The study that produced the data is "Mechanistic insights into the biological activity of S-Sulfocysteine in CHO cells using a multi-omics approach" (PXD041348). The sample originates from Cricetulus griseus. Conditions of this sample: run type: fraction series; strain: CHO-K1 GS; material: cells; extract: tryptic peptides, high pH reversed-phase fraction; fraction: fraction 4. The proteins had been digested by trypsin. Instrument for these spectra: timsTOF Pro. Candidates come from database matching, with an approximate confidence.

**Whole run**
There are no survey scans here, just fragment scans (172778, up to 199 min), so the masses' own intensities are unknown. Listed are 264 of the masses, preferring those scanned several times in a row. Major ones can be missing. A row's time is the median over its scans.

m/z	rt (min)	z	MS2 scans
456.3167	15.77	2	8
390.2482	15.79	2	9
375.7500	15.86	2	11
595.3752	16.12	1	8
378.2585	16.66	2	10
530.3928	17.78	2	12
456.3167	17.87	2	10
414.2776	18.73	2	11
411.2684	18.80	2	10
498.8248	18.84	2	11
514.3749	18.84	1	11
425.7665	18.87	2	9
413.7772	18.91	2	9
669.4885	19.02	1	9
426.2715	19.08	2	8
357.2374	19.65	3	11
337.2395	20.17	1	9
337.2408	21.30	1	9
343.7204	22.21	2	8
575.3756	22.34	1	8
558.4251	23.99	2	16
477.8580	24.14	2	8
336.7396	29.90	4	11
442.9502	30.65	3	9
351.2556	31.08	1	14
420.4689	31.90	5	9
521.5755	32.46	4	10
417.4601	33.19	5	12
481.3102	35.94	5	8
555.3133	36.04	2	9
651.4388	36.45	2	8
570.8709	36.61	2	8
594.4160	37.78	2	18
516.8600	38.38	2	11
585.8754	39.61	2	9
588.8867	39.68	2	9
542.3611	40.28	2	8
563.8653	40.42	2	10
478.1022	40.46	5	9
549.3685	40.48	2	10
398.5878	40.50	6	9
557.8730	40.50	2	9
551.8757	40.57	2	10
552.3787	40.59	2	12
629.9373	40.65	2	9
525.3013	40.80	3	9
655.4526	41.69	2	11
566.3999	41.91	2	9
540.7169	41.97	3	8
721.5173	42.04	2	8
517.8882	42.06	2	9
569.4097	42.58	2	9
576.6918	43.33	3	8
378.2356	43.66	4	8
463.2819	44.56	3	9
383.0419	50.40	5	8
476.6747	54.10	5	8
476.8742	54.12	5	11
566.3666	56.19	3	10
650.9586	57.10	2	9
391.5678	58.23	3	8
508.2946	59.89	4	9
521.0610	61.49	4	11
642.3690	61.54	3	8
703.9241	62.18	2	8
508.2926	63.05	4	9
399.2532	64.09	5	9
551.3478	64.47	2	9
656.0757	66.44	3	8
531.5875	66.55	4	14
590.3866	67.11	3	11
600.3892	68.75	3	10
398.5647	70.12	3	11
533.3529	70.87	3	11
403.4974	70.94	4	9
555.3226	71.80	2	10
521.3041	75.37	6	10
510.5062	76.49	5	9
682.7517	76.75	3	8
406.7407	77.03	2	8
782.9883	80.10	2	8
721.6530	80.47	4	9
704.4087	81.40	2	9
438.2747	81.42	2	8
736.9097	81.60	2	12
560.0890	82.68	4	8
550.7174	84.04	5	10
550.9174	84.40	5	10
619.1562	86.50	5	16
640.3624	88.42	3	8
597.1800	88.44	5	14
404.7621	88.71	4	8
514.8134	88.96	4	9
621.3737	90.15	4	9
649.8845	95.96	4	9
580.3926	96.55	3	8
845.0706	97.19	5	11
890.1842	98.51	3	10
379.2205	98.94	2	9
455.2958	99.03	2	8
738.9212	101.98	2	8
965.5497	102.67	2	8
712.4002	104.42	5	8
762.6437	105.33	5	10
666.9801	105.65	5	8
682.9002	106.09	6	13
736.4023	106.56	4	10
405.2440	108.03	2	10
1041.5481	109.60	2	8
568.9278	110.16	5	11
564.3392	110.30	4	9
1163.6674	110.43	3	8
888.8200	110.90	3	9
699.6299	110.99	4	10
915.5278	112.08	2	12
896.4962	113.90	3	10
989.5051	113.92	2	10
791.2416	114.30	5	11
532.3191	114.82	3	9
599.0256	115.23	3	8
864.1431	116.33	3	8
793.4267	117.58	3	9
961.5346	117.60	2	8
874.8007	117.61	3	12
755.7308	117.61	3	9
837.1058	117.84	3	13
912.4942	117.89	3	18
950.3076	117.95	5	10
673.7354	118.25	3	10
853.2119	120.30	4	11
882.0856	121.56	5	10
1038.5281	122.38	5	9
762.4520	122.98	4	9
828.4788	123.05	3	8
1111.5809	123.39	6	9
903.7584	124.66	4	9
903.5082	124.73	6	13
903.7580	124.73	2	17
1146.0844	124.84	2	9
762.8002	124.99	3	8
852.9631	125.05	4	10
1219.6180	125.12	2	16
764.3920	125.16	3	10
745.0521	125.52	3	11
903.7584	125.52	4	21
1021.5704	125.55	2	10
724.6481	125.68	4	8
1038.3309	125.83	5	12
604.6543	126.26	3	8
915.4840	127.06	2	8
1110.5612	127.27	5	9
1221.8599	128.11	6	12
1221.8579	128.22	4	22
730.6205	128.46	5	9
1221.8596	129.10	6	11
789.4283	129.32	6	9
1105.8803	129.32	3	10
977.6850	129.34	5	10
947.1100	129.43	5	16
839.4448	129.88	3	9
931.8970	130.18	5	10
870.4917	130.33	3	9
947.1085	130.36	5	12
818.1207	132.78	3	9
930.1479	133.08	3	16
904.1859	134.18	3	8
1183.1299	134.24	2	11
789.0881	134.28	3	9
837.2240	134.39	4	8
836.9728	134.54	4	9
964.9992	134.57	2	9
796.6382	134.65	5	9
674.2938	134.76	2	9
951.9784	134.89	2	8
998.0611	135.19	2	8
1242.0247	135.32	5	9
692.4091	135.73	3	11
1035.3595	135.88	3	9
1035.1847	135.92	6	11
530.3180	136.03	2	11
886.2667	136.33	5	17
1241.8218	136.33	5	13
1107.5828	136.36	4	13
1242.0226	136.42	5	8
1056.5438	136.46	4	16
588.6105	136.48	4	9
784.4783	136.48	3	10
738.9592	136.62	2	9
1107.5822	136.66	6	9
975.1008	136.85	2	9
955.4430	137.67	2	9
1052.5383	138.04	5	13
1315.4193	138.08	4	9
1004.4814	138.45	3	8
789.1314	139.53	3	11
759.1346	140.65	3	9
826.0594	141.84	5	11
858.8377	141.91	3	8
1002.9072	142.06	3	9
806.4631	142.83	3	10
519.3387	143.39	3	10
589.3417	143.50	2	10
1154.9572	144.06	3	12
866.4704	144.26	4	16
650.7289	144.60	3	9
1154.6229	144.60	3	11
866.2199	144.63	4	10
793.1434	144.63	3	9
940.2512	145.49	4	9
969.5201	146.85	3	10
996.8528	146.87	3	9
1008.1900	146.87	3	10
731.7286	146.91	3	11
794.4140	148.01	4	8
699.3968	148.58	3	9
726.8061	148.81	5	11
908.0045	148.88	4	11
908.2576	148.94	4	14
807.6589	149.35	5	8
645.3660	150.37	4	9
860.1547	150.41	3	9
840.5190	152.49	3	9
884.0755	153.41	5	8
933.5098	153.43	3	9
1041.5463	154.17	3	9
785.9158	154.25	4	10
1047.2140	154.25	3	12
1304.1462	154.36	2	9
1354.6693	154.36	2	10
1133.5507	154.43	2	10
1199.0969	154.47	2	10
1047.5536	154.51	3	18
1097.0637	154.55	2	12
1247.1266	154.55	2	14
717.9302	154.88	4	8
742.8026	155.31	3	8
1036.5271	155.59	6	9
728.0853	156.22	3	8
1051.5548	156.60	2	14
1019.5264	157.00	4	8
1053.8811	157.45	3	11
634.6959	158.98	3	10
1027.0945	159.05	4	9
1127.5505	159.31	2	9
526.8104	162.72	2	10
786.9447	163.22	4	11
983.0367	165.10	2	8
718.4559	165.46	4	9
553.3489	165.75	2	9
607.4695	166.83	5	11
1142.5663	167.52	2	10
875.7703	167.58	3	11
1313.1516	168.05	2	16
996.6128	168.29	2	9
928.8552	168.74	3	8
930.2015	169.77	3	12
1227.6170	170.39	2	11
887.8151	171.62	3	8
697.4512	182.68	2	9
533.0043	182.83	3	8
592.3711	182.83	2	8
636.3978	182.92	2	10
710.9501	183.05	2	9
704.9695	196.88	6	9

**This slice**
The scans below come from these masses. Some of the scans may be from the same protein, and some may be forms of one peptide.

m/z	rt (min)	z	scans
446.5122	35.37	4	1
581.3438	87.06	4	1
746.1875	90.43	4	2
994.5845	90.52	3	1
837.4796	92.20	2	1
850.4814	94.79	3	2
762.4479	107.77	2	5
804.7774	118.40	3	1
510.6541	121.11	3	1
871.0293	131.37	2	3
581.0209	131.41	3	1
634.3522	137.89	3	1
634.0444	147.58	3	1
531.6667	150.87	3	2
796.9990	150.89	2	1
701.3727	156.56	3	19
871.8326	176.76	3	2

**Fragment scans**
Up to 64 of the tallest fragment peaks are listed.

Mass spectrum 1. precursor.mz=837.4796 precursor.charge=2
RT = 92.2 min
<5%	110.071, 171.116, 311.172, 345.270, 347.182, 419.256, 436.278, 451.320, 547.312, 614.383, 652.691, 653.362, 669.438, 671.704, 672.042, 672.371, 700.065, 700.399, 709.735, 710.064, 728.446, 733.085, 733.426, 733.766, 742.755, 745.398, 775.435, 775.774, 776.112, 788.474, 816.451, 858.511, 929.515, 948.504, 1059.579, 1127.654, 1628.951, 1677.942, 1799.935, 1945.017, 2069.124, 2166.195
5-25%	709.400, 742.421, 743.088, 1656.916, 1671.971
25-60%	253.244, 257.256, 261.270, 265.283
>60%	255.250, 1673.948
Suggested sequence: [TMTpro]-NQPTAMLYK[TMTpro]
ID confidence: 0.90
Annotated peaks: b1 419.256; y1 451.320; b2 547.312; y2 614.383; b5 816.451; y4 858.511; y7 1127.654; p 1673.948

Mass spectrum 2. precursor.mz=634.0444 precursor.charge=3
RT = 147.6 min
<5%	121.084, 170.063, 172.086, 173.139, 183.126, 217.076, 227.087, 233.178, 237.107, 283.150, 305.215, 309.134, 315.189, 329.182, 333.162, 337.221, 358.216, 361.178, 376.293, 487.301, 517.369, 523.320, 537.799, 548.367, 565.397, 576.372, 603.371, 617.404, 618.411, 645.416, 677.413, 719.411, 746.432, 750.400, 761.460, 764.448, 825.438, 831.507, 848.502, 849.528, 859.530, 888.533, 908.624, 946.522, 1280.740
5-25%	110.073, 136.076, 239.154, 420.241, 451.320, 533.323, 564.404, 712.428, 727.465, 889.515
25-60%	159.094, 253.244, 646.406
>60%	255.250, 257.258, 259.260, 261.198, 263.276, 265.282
Suggested sequence: [TMTpro]-DLLWGNAVYLK[TMTpro]
ID confidence: 0.99
Annotated peaks: imm(Y) 136.076; imm(W) 159.094; intact tag 305.215; b1 420.241; y1 451.320; b2 533.323; y2 564.404; a3 618.411; b3 646.406; y3 727.465; b5 889.515

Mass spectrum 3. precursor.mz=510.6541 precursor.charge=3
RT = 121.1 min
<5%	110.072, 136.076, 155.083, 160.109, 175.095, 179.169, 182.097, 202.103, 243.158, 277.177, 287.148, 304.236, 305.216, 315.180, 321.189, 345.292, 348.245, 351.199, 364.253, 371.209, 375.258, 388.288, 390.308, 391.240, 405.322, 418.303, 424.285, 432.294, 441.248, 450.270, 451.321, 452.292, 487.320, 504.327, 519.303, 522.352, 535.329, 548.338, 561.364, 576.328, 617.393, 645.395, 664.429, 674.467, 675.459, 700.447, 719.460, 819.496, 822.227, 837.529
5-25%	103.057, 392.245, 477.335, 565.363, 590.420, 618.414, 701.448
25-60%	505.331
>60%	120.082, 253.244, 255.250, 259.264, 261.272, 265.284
Suggested sequence: [TMTpro]-SLITFVNK[TMTpro]
ID confidence: 0.99
Annotated peaks: imm(F) 120.082; intact tag 305.216; a1 364.253; b1 392.245; y1 451.321; a2 477.335; b2-H2O 487.320; b2 505.331; y2-NH3 548.338; y2 565.363; a3 590.420; b3 618.414; y3 664.429; b4-H2O 701.448; b4 719.460

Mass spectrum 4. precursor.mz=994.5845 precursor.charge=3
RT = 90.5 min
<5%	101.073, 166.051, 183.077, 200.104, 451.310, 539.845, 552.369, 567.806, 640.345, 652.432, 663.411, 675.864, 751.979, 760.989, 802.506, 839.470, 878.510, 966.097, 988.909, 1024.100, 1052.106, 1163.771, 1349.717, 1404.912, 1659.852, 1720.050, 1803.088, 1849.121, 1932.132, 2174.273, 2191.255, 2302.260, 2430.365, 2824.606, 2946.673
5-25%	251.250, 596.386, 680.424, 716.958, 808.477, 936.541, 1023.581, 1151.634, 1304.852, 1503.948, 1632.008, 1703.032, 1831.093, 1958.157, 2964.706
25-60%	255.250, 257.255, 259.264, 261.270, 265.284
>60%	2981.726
Suggested sequence: [TMTpro]-K[TMTpro]AAAQLLQAQAQQSGAQQTK[TMTpro]
ID confidence: 0.99
Annotated peaks: b5^2 539.845; y2 552.369; y8-NH3^2 567.806; b6^2 596.386; y9^2 640.345; y10^2 675.864; y3 680.424; b8^2 716.958; y4 808.477; y6 936.541; p-NH3^3 988.909; y7 1023.581; b15^2 1052.106; y8 1151.634; b7 1304.852; b9 1503.948; b10 1632.008; y13-H2O 1659.852; b11 1703.032; b12 1831.093; b16 2174.273; b18 2430.365; p 2981.726

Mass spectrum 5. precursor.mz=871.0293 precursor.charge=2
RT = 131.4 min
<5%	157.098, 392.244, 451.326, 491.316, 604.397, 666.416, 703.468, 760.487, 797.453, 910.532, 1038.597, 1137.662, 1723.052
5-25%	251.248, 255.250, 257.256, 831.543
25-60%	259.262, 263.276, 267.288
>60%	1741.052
Suggested sequence: [TMTpro]-SVIVGALMASGK[TMTpro]
ID confidence: 0.90
Annotated peaks: b1 392.244; y1 451.326; b2 491.316; b3 604.397; y4 666.416; b4 703.468; b5 760.487; y5 797.453; y6 910.532; y8 1038.597; y9 1137.662; p 1741.052

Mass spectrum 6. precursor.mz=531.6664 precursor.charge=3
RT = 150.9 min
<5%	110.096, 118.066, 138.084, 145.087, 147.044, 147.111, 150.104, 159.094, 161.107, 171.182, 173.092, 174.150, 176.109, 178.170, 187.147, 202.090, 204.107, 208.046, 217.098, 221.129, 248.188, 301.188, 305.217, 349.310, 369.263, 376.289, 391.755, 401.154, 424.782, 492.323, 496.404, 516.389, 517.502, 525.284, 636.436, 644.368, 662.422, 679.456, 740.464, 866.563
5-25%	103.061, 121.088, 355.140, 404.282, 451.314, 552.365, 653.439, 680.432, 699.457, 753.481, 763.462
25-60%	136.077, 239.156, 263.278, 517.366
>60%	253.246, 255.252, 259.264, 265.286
Suggested sequence: [TMTpro]-VLYTLFTK[TMTpro]
ID confidence: 0.90
Annotated peaks: imm(Y) 136.077; a1 376.289; b1 404.282; y1 451.314; b2 517.366; y2 552.365; b3-H2O 662.422; b3 680.432; b4-H2O 763.462

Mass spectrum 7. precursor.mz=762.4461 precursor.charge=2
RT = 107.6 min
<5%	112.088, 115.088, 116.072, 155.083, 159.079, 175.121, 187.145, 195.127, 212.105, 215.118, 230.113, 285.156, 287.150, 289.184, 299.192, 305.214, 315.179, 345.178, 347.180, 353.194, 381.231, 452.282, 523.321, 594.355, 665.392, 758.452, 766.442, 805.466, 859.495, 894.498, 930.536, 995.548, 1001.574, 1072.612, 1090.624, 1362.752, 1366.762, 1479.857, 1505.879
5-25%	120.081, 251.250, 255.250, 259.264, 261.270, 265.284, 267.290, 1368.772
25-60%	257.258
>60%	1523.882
Suggested sequence: [TMTpro]-FAAATGATLIAGR
ID confidence: 0.40
Annotated peaks: imm(R-NH3) 112.088; imm(F) 120.081; y1 175.121; intact tag 305.214; b1 452.282; b2 523.321; b3 594.355; b4 665.392; y8 758.452; b5 766.442; y9 859.495; b7 894.498; y10 930.536; b8 995.548; y11 1001.574; y12 1072.612; b9-H2O 1090.624; p 1523.882

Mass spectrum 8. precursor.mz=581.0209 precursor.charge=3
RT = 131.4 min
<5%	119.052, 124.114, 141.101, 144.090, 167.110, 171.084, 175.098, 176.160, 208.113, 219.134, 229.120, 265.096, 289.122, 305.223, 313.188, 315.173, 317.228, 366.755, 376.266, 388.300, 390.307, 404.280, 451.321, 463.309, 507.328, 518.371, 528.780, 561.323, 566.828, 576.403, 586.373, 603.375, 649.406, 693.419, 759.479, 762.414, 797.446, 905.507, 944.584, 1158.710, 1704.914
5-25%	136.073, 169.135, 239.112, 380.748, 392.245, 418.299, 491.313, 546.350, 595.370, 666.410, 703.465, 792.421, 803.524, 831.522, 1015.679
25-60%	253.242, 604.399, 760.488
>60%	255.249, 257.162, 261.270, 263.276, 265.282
The same neutral mass as scan 5, at another charge and at about the same time. The peaks in common include scan 5's b1, b2, b3, b4, b5, y1, y4 and y5.
Suggested sequence: [TMTpro]-SVIVGALMASGK[TMTpro]
ID confidence: 0.99
Annotated peaks: b1 392.245; y1 451.321; b2 491.313; a3 576.403; y3 595.370; b3 604.399; y4 666.410; b4 703.465; b5 760.488; y5 797.446; a6 803.524; b6 831.522

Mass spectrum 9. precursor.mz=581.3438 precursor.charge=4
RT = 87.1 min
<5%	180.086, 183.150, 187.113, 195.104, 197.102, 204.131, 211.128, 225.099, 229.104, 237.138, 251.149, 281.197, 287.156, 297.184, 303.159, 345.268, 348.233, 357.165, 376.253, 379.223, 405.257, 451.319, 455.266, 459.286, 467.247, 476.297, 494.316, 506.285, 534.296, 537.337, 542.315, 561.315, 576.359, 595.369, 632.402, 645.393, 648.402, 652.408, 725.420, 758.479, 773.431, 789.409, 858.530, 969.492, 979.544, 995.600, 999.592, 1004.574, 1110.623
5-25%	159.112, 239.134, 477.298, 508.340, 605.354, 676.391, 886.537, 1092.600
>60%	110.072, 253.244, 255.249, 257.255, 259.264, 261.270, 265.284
Suggested sequence: [TMTpro]-ATQAPLHSVVQQLHGK[TMTpro]
ID confidence: 0.99
Annotated peaks: imm(H) 110.072; b1 376.253; y1 451.319; b2-H2O 459.286; b2 477.298; y2 508.340; b3 605.354; y3 645.393; a4 648.402; b4 676.391; y4 758.479; a6 858.530; b6 886.537; b8-H2O 1092.600; b8 1110.623

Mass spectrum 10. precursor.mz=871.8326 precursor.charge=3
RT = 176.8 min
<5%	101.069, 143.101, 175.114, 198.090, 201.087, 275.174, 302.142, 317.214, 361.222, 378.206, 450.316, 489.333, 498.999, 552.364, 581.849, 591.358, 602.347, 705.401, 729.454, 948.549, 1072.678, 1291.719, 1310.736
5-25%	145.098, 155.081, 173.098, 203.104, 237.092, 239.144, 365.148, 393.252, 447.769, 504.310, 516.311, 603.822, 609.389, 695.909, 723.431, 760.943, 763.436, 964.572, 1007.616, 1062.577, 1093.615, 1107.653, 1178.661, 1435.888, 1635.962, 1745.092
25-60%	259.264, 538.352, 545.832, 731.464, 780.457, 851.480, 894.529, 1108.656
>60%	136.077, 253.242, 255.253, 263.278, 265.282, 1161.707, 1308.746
Suggested sequence: [TMTpro]-AILEYLTAEVLELAGNASK[TMTpro]
ID confidence: 0.99
Annotated peaks: imm(Y) 136.077; internal-AE 201.087; b2 489.333; y2 538.352; y3 609.389; y4 723.431; b4 731.464; y5-NH3 763.436; y5 780.457; y6 851.480; b5 894.529; y7 964.572; b6 1007.616; y8 1093.615; b7 1108.656; b9 1308.746

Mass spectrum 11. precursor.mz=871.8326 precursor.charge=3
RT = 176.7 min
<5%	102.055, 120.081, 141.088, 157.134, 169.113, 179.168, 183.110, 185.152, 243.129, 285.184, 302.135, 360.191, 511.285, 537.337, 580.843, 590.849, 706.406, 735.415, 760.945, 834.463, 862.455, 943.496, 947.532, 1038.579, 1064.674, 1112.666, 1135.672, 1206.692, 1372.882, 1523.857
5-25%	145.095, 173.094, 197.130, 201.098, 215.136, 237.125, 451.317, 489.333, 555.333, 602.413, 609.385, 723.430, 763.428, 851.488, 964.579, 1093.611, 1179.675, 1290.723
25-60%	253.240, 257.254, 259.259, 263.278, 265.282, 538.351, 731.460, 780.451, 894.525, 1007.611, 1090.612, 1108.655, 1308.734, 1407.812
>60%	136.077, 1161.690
The same precursor as scan 10 and at about the same time. The peaks in common include that scan's b9, y2, y3, y4, y5, y6, y7 and y8.
Suggested sequence: [TMTpro]-AILEYLTAEVLELAGNASK[TMTpro]
ID confidence: 0.99
Annotated peaks: imm(E) 102.055; imm(Y) 136.077; internal-TAE 302.135; y1 451.317; b2 489.333; y2 538.351; b3 602.413; y3 609.385; y4-NH3 706.406; y4 723.430; b4 731.460; y5-NH3 763.428; y5 780.451; y6-NH3 834.463; y6 851.488; b5 894.525; y7-NH3 947.532; y7 964.579; b6 1007.611; y8 1093.611; b7 1108.655; b8-H2O 1161.690; b8 1179.675; y9 1206.692; b9-H2O 1290.723; b9 1308.734; b10 1407.812

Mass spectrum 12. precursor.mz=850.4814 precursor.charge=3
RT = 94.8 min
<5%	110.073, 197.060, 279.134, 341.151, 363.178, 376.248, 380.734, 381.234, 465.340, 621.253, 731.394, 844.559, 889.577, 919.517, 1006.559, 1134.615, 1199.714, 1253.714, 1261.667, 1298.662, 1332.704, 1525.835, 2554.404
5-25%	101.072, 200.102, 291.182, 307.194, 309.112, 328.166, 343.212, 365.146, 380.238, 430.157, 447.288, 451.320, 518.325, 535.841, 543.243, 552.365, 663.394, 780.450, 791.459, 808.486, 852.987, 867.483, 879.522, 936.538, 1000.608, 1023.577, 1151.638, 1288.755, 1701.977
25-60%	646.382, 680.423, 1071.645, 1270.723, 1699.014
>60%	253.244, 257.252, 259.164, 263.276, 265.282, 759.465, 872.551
Against scan 4, the neutral mass is about 432.31 Da lighter. Shared peaks include that scan's y2, y3, y4, y6, y7 and y8. Shifted by that mass: scan 4's b7 to 872.551 (b6 here), b9 to 1071.645 (b8 here), b10 to 1199.714 (b9 here), b11 to 1270.723 (b10 here).
Suggested sequence: [TMTpro]-AAAQLLQAQAQQSGAQQTK[TMTpro]
ID confidence: 0.99
Annotated peaks: imm(Q) 101.072; internal-AQ 200.102; b1 376.248; b2 447.288; y1 451.320; b3 518.325; y2 552.365; b4 646.382; y3-NH3 663.394; y3 680.423; y11-NH3^2 731.394; b5 759.465; y4-NH3 791.459; y4 808.486; a6 844.559; b6 872.551; y5 879.522; y6-NH3 919.517; y6 936.538; b7 1000.608; y7-NH3 1006.559; y7 1023.577; b8 1071.645; y8-NH3 1134.615; y8 1151.638; b9 1199.714; b10-NH3 1253.714; y9-H2O 1261.667; b10 1270.723; y10-H2O 1332.704

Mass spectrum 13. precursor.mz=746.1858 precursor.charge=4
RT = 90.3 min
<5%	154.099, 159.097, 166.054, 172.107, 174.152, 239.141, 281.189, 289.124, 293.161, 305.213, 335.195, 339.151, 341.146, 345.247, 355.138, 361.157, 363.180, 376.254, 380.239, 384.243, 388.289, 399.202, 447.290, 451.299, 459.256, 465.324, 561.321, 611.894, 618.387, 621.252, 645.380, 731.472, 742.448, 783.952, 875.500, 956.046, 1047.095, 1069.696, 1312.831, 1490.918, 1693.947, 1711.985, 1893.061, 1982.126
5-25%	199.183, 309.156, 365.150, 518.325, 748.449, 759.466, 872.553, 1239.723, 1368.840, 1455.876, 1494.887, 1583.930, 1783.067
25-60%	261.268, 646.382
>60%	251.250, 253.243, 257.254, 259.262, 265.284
Relative to scan 12, this peptide measures about 432.29 Da heavier. Shared peaks include that scan's b1, b2, b3, b4, b5 and b6. Shifted by that mass: that scan's y6 to 1368.840 (y7 here), y7 to 1455.876 (y8 here), y8 to 1583.930 (y9 here).
Suggested sequence: [TMTpro]-AAAQLLQAQAQQSGAQQTK[TMTpro]K[TMTpro]
ID confidence: 0.99
Annotated peaks: intact tag 305.213; b1 376.254; b2 447.290; b3 518.325; y5-H2O^2 611.894; a4 618.387; b4 646.382; a5 731.472; b5-NH3 742.448; b5 759.466; y9-NH3^2 783.952; b6 872.553; y12^2 956.046; y14-NH3^2 1047.095; y7 1368.840; y8 1455.876; y9 1583.930; y10 1711.985; y12-H2O 1893.061; y13 1982.126

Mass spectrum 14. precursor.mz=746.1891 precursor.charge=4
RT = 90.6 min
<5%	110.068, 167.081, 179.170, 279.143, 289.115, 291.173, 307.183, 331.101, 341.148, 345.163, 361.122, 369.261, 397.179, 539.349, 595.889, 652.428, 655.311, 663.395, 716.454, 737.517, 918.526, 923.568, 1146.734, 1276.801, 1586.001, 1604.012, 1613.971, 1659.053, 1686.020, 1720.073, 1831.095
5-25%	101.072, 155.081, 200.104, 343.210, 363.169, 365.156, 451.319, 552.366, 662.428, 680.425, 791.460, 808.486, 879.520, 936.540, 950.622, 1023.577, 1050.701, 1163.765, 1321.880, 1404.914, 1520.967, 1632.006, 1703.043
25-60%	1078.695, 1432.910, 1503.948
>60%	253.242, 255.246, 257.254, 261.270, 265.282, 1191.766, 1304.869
Same neutral mass as scan 4, in a different charge state and at about the same time. Recurring here: that scan's b10, b11, b12, y2, y3, y4, y6 and y7.
Suggested sequence: [TMTpro]-K[TMTpro]AAAQLLQAQAQQSGAQQTK[TMTpro]
ID confidence: 0.99
Annotated peaks: imm(Q) 101.072; internal-AQ 200.104; b1^2 369.261; y1 451.319; y2 552.366; y3-NH3 663.395; y3 680.425; b1 737.517; y4-NH3 791.460; y4 808.486; y5 879.520; y6-H2O 918.526; y6 936.540; b4 950.622; y7 1023.577; b6 1191.766; a8 1404.914; b8 1432.910; b9 1503.948; a10 1604.012; b10 1632.006; b11-NH3 1686.020; b11 1703.043; b12 1831.095

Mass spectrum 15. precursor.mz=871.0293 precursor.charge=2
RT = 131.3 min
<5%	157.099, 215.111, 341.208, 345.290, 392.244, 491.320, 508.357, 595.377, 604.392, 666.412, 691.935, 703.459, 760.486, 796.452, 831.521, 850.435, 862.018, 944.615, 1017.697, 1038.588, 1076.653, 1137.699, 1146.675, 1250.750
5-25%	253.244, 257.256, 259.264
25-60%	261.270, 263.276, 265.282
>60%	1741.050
Same precursor as scan 5 and at about the same time. Shared peaks include scan 5's b1, b2, b3, b4, b5, y4 and y8.
Suggested sequence: [TMTpro]-SVIVGALMASGK[TMTpro]
ID confidence: 0.90
Annotated peaks: b1 392.244; b2 491.320; y3 595.377; b3 604.392; y4 666.412; b4 703.459; b5 760.486; b6 831.521; p-H2O^2 862.018; b7 944.615; y8 1038.588; b9 1146.675; y10 1250.750; p 1741.050

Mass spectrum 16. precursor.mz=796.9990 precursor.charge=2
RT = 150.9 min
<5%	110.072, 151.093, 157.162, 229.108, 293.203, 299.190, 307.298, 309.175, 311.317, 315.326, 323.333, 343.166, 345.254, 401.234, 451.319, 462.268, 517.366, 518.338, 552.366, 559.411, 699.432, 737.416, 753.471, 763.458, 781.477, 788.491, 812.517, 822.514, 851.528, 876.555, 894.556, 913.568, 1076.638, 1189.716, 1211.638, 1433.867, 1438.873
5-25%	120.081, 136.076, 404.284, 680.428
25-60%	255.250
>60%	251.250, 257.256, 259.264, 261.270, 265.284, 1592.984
The same neutral mass as scan 6, at another charge and at about the same time. Shared peaks include that scan's b1, b2, b3, y1 and y2.
Suggested sequence: [TMTpro]-VLYTLFTK[TMTpro]
ID confidence: 0.90
Annotated peaks: imm(F) 120.081; imm(Y) 136.076; b1 404.284; y1 451.319; b2 517.366; y2 552.366; b3 680.428; y3 699.432; b4-H2O 763.458; b4 781.477; p-NH3^2 788.491; y4 812.517; b5-H2O 876.555; b5 894.556; y5 913.568; y6 1076.638; y7 1189.716; p 1592.984

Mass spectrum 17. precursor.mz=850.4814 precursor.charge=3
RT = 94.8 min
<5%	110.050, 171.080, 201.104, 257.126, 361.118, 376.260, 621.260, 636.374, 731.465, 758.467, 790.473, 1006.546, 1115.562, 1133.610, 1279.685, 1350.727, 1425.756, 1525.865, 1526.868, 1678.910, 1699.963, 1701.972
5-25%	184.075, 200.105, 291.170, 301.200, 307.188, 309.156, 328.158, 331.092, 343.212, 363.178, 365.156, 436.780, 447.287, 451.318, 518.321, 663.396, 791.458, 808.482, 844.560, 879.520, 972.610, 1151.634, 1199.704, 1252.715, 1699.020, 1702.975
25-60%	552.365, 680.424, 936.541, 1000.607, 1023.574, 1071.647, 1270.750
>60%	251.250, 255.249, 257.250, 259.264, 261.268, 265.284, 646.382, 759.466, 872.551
Same precursor as scan 12 and at about the same time. The peaks in common include that scan's y1, y2, y3, y4, y5, y6, y7 and y8.
Suggested sequence: [TMTpro]-AAAQLLQAQAQQSGAQQTK[TMTpro]
ID confidence: 0.99
Annotated peaks: internal-QQ 257.126; internal-QAQ 328.158; b2 447.287; y1 451.318; b3 518.321; y2 552.365; b4 646.382; y3-NH3 663.396; y3 680.424; b5 759.466; y4-H2O 790.473; y4-NH3 791.458; y4 808.482; a6 844.560; b6 872.551; y5 879.520; y6 936.541; a7 972.610; b7 1000.607; y7-NH3 1006.546; y7 1023.574; b8 1071.647; y8-H2O 1133.610; y8 1151.634; b9 1199.704; b10 1270.750; y9 1279.685; y10 1350.727; b12 1526.868

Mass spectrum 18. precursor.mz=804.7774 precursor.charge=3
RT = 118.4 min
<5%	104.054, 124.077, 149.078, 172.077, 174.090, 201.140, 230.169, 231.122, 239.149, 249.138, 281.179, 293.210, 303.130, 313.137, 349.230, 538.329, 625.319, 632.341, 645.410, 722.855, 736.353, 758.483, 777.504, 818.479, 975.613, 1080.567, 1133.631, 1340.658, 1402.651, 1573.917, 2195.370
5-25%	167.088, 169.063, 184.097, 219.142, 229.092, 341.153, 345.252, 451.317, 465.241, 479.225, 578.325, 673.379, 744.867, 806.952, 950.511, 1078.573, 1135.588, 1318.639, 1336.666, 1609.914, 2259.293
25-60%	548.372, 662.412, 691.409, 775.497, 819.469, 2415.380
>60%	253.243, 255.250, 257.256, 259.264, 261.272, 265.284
Suggested sequence: [TMTpro]-C[Carbamidomethyl]IIQMQGNSTSIINPK[TMTpro]
ID confidence: 0.99
Annotated peaks: imm(M) 104.054; internal-NST 303.130; y1 451.317; b1 465.241; y2 548.372; b2 578.325; y3 662.412; b3 691.409; y4 775.497; b4 819.469; b5 950.511; y6 975.613; b6 1078.573; b7 1135.588; b9-H2O 1318.639; b9 1336.666

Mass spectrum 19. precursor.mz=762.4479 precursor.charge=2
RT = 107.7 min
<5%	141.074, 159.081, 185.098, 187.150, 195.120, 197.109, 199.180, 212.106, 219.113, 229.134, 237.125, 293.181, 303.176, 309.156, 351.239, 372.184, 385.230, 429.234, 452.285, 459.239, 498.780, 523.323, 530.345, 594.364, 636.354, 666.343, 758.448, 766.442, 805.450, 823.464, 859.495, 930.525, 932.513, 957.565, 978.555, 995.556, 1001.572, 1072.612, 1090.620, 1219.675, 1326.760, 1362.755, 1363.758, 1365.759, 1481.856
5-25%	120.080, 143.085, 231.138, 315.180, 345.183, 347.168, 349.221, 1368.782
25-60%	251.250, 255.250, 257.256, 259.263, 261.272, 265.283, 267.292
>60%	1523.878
Suggested sequence: [TMTpro]-FAAATGATLIAGR
ID confidence: 0.40
Annotated peaks: imm(F) 120.080; y3 303.176; b1 452.285; b2 523.323; b3 594.364; y8 758.448; b5 766.442; b6-H2O 805.450; b6 823.464; y9 859.495; y10 930.525; b8 995.556; y11 1001.572; y12 1072.612; b9-H2O 1090.620; p 1523.878

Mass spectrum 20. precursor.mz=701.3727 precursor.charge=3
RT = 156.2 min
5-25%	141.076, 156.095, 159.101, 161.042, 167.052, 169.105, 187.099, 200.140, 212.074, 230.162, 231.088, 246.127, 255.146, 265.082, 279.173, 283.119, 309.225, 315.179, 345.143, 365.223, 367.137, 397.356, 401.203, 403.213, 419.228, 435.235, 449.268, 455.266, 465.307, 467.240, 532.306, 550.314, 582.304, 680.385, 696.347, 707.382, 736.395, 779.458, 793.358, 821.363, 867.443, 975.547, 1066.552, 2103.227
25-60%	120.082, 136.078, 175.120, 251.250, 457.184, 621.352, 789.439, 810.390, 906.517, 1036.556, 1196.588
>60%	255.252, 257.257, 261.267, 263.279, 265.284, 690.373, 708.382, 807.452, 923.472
Suggested sequence: no confident match

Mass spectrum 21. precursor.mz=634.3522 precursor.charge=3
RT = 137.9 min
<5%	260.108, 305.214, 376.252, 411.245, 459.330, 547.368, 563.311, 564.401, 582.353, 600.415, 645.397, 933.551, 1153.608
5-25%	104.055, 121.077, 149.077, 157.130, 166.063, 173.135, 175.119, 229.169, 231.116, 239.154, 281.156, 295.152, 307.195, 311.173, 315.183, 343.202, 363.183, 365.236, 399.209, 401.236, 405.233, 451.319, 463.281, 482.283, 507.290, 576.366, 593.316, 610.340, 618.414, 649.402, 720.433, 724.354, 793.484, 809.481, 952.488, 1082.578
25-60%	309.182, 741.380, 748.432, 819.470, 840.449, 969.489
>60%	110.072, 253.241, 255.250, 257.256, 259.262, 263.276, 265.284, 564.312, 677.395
Suggested sequence: [TMTpro]-AMGLAALEVMQAVHR
ID confidence: 0.99
Annotated peaks: imm(H) 110.072; y1 175.119; y2-NH3 295.152; intact tag 305.214; b1 376.252; y3 411.245; y4 482.283; b2 507.290; b3 564.312; y5-NH3 593.316; y5 610.340; a4 649.402; b4 677.395; a5 720.433; y6-NH3 724.354; y6 741.380; b5 748.432; b6 819.470; y7 840.449; y8 969.489; y9 1082.578; y10 1153.608

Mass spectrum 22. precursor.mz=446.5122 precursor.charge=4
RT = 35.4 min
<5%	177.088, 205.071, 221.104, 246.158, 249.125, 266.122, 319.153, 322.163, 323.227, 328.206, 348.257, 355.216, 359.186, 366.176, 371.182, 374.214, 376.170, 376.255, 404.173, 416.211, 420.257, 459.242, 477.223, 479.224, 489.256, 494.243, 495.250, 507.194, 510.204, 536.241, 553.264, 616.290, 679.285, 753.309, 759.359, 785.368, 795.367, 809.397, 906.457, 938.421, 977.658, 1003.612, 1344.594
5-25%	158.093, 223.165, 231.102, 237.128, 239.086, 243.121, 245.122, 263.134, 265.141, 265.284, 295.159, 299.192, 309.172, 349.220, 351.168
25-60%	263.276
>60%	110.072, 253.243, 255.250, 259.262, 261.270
Suggested sequence: no peptide assigned

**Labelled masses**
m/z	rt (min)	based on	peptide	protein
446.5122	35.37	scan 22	unknown	-
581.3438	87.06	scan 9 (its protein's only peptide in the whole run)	[TMTpro]-ATQAPLHSVVQQLHGK[TMTpro]	Ribosomal protein S6 kinase (A0A061IHF8) (rests on one peptide)
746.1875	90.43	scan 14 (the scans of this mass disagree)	[TMTpro]-K[TMTpro]AAAQLLQAQAQQSGAQQTK[TMTpro]	Septin11
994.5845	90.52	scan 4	[TMTpro]-K[TMTpro]AAAQLLQAQAQQSGAQQTK[TMTpro]	Septin11
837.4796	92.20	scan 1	[TMTpro]-NQPTAMLYK[TMTpro]	Ttc13
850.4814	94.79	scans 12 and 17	[TMTpro]-AAAQLLQAQAQQSGAQQTK[TMTpro]	Septin11
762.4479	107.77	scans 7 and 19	[TMTpro]-FAAATGATLIAGR (only a guess)	-
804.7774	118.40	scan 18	[TMTpro]-C[Carbamidomethyl]IIQMQGNSTSIINPK[TMTpro]	plus-end-directed kinesin ATPase (A0A8C2MVX9)
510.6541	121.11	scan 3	[TMTpro]-SLITFVNK[TMTpro]	Parvb
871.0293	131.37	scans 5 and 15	[TMTpro]-SVIVGALMASGK[TMTpro]	Ttc13
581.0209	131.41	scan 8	[TMTpro]-SVIVGALMASGK[TMTpro]	Ttc13
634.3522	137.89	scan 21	[TMTpro]-AMGLAALEVMQAVHR	Ttc13
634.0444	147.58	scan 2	[TMTpro]-DLLWGNAVYLK[TMTpro]	plus-end-directed kinesin ATPase (A0A8C2MVX9)
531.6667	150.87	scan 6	[TMTpro]-VLYTLFTK[TMTpro]	Parvb
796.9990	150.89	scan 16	[TMTpro]-VLYTLFTK[TMTpro]	Parvb
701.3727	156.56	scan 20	unknown	-
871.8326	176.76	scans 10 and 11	[TMTpro]-AILEYLTAEVLELAGNASK[TMTpro]	Histone H2A (A0A061IIJ6)

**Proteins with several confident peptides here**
- Scans 1, 5, 8, 15 and 21: 3 peptides of Tetratricopeptide repeat domain 13 (Ttc13, A0A061IDV8). These scans cover residues 267-275, 516-530 and 761-772 of its 846 residues.
- Scans 2 and 18: 2 peptides of plus-end-directed kinesin ATPase (LOC100770947, A0A8C2MVX9). These scans cover residues 26-41 and 766-776 of its 1818 residues.
- Scans 3, 6 and 16: 2 peptides of Beta-parvin isoform X2 (Parvb, A0A9J7JBU9). These scans cover residues 260-267 and 353-360 of its 365 residues.
- Scans 4, 12, 13, 14 and 17: 3 peptides of Septin (Septin11, A0A9J7J874). These scans cover residues 401-421 of its 464 residues.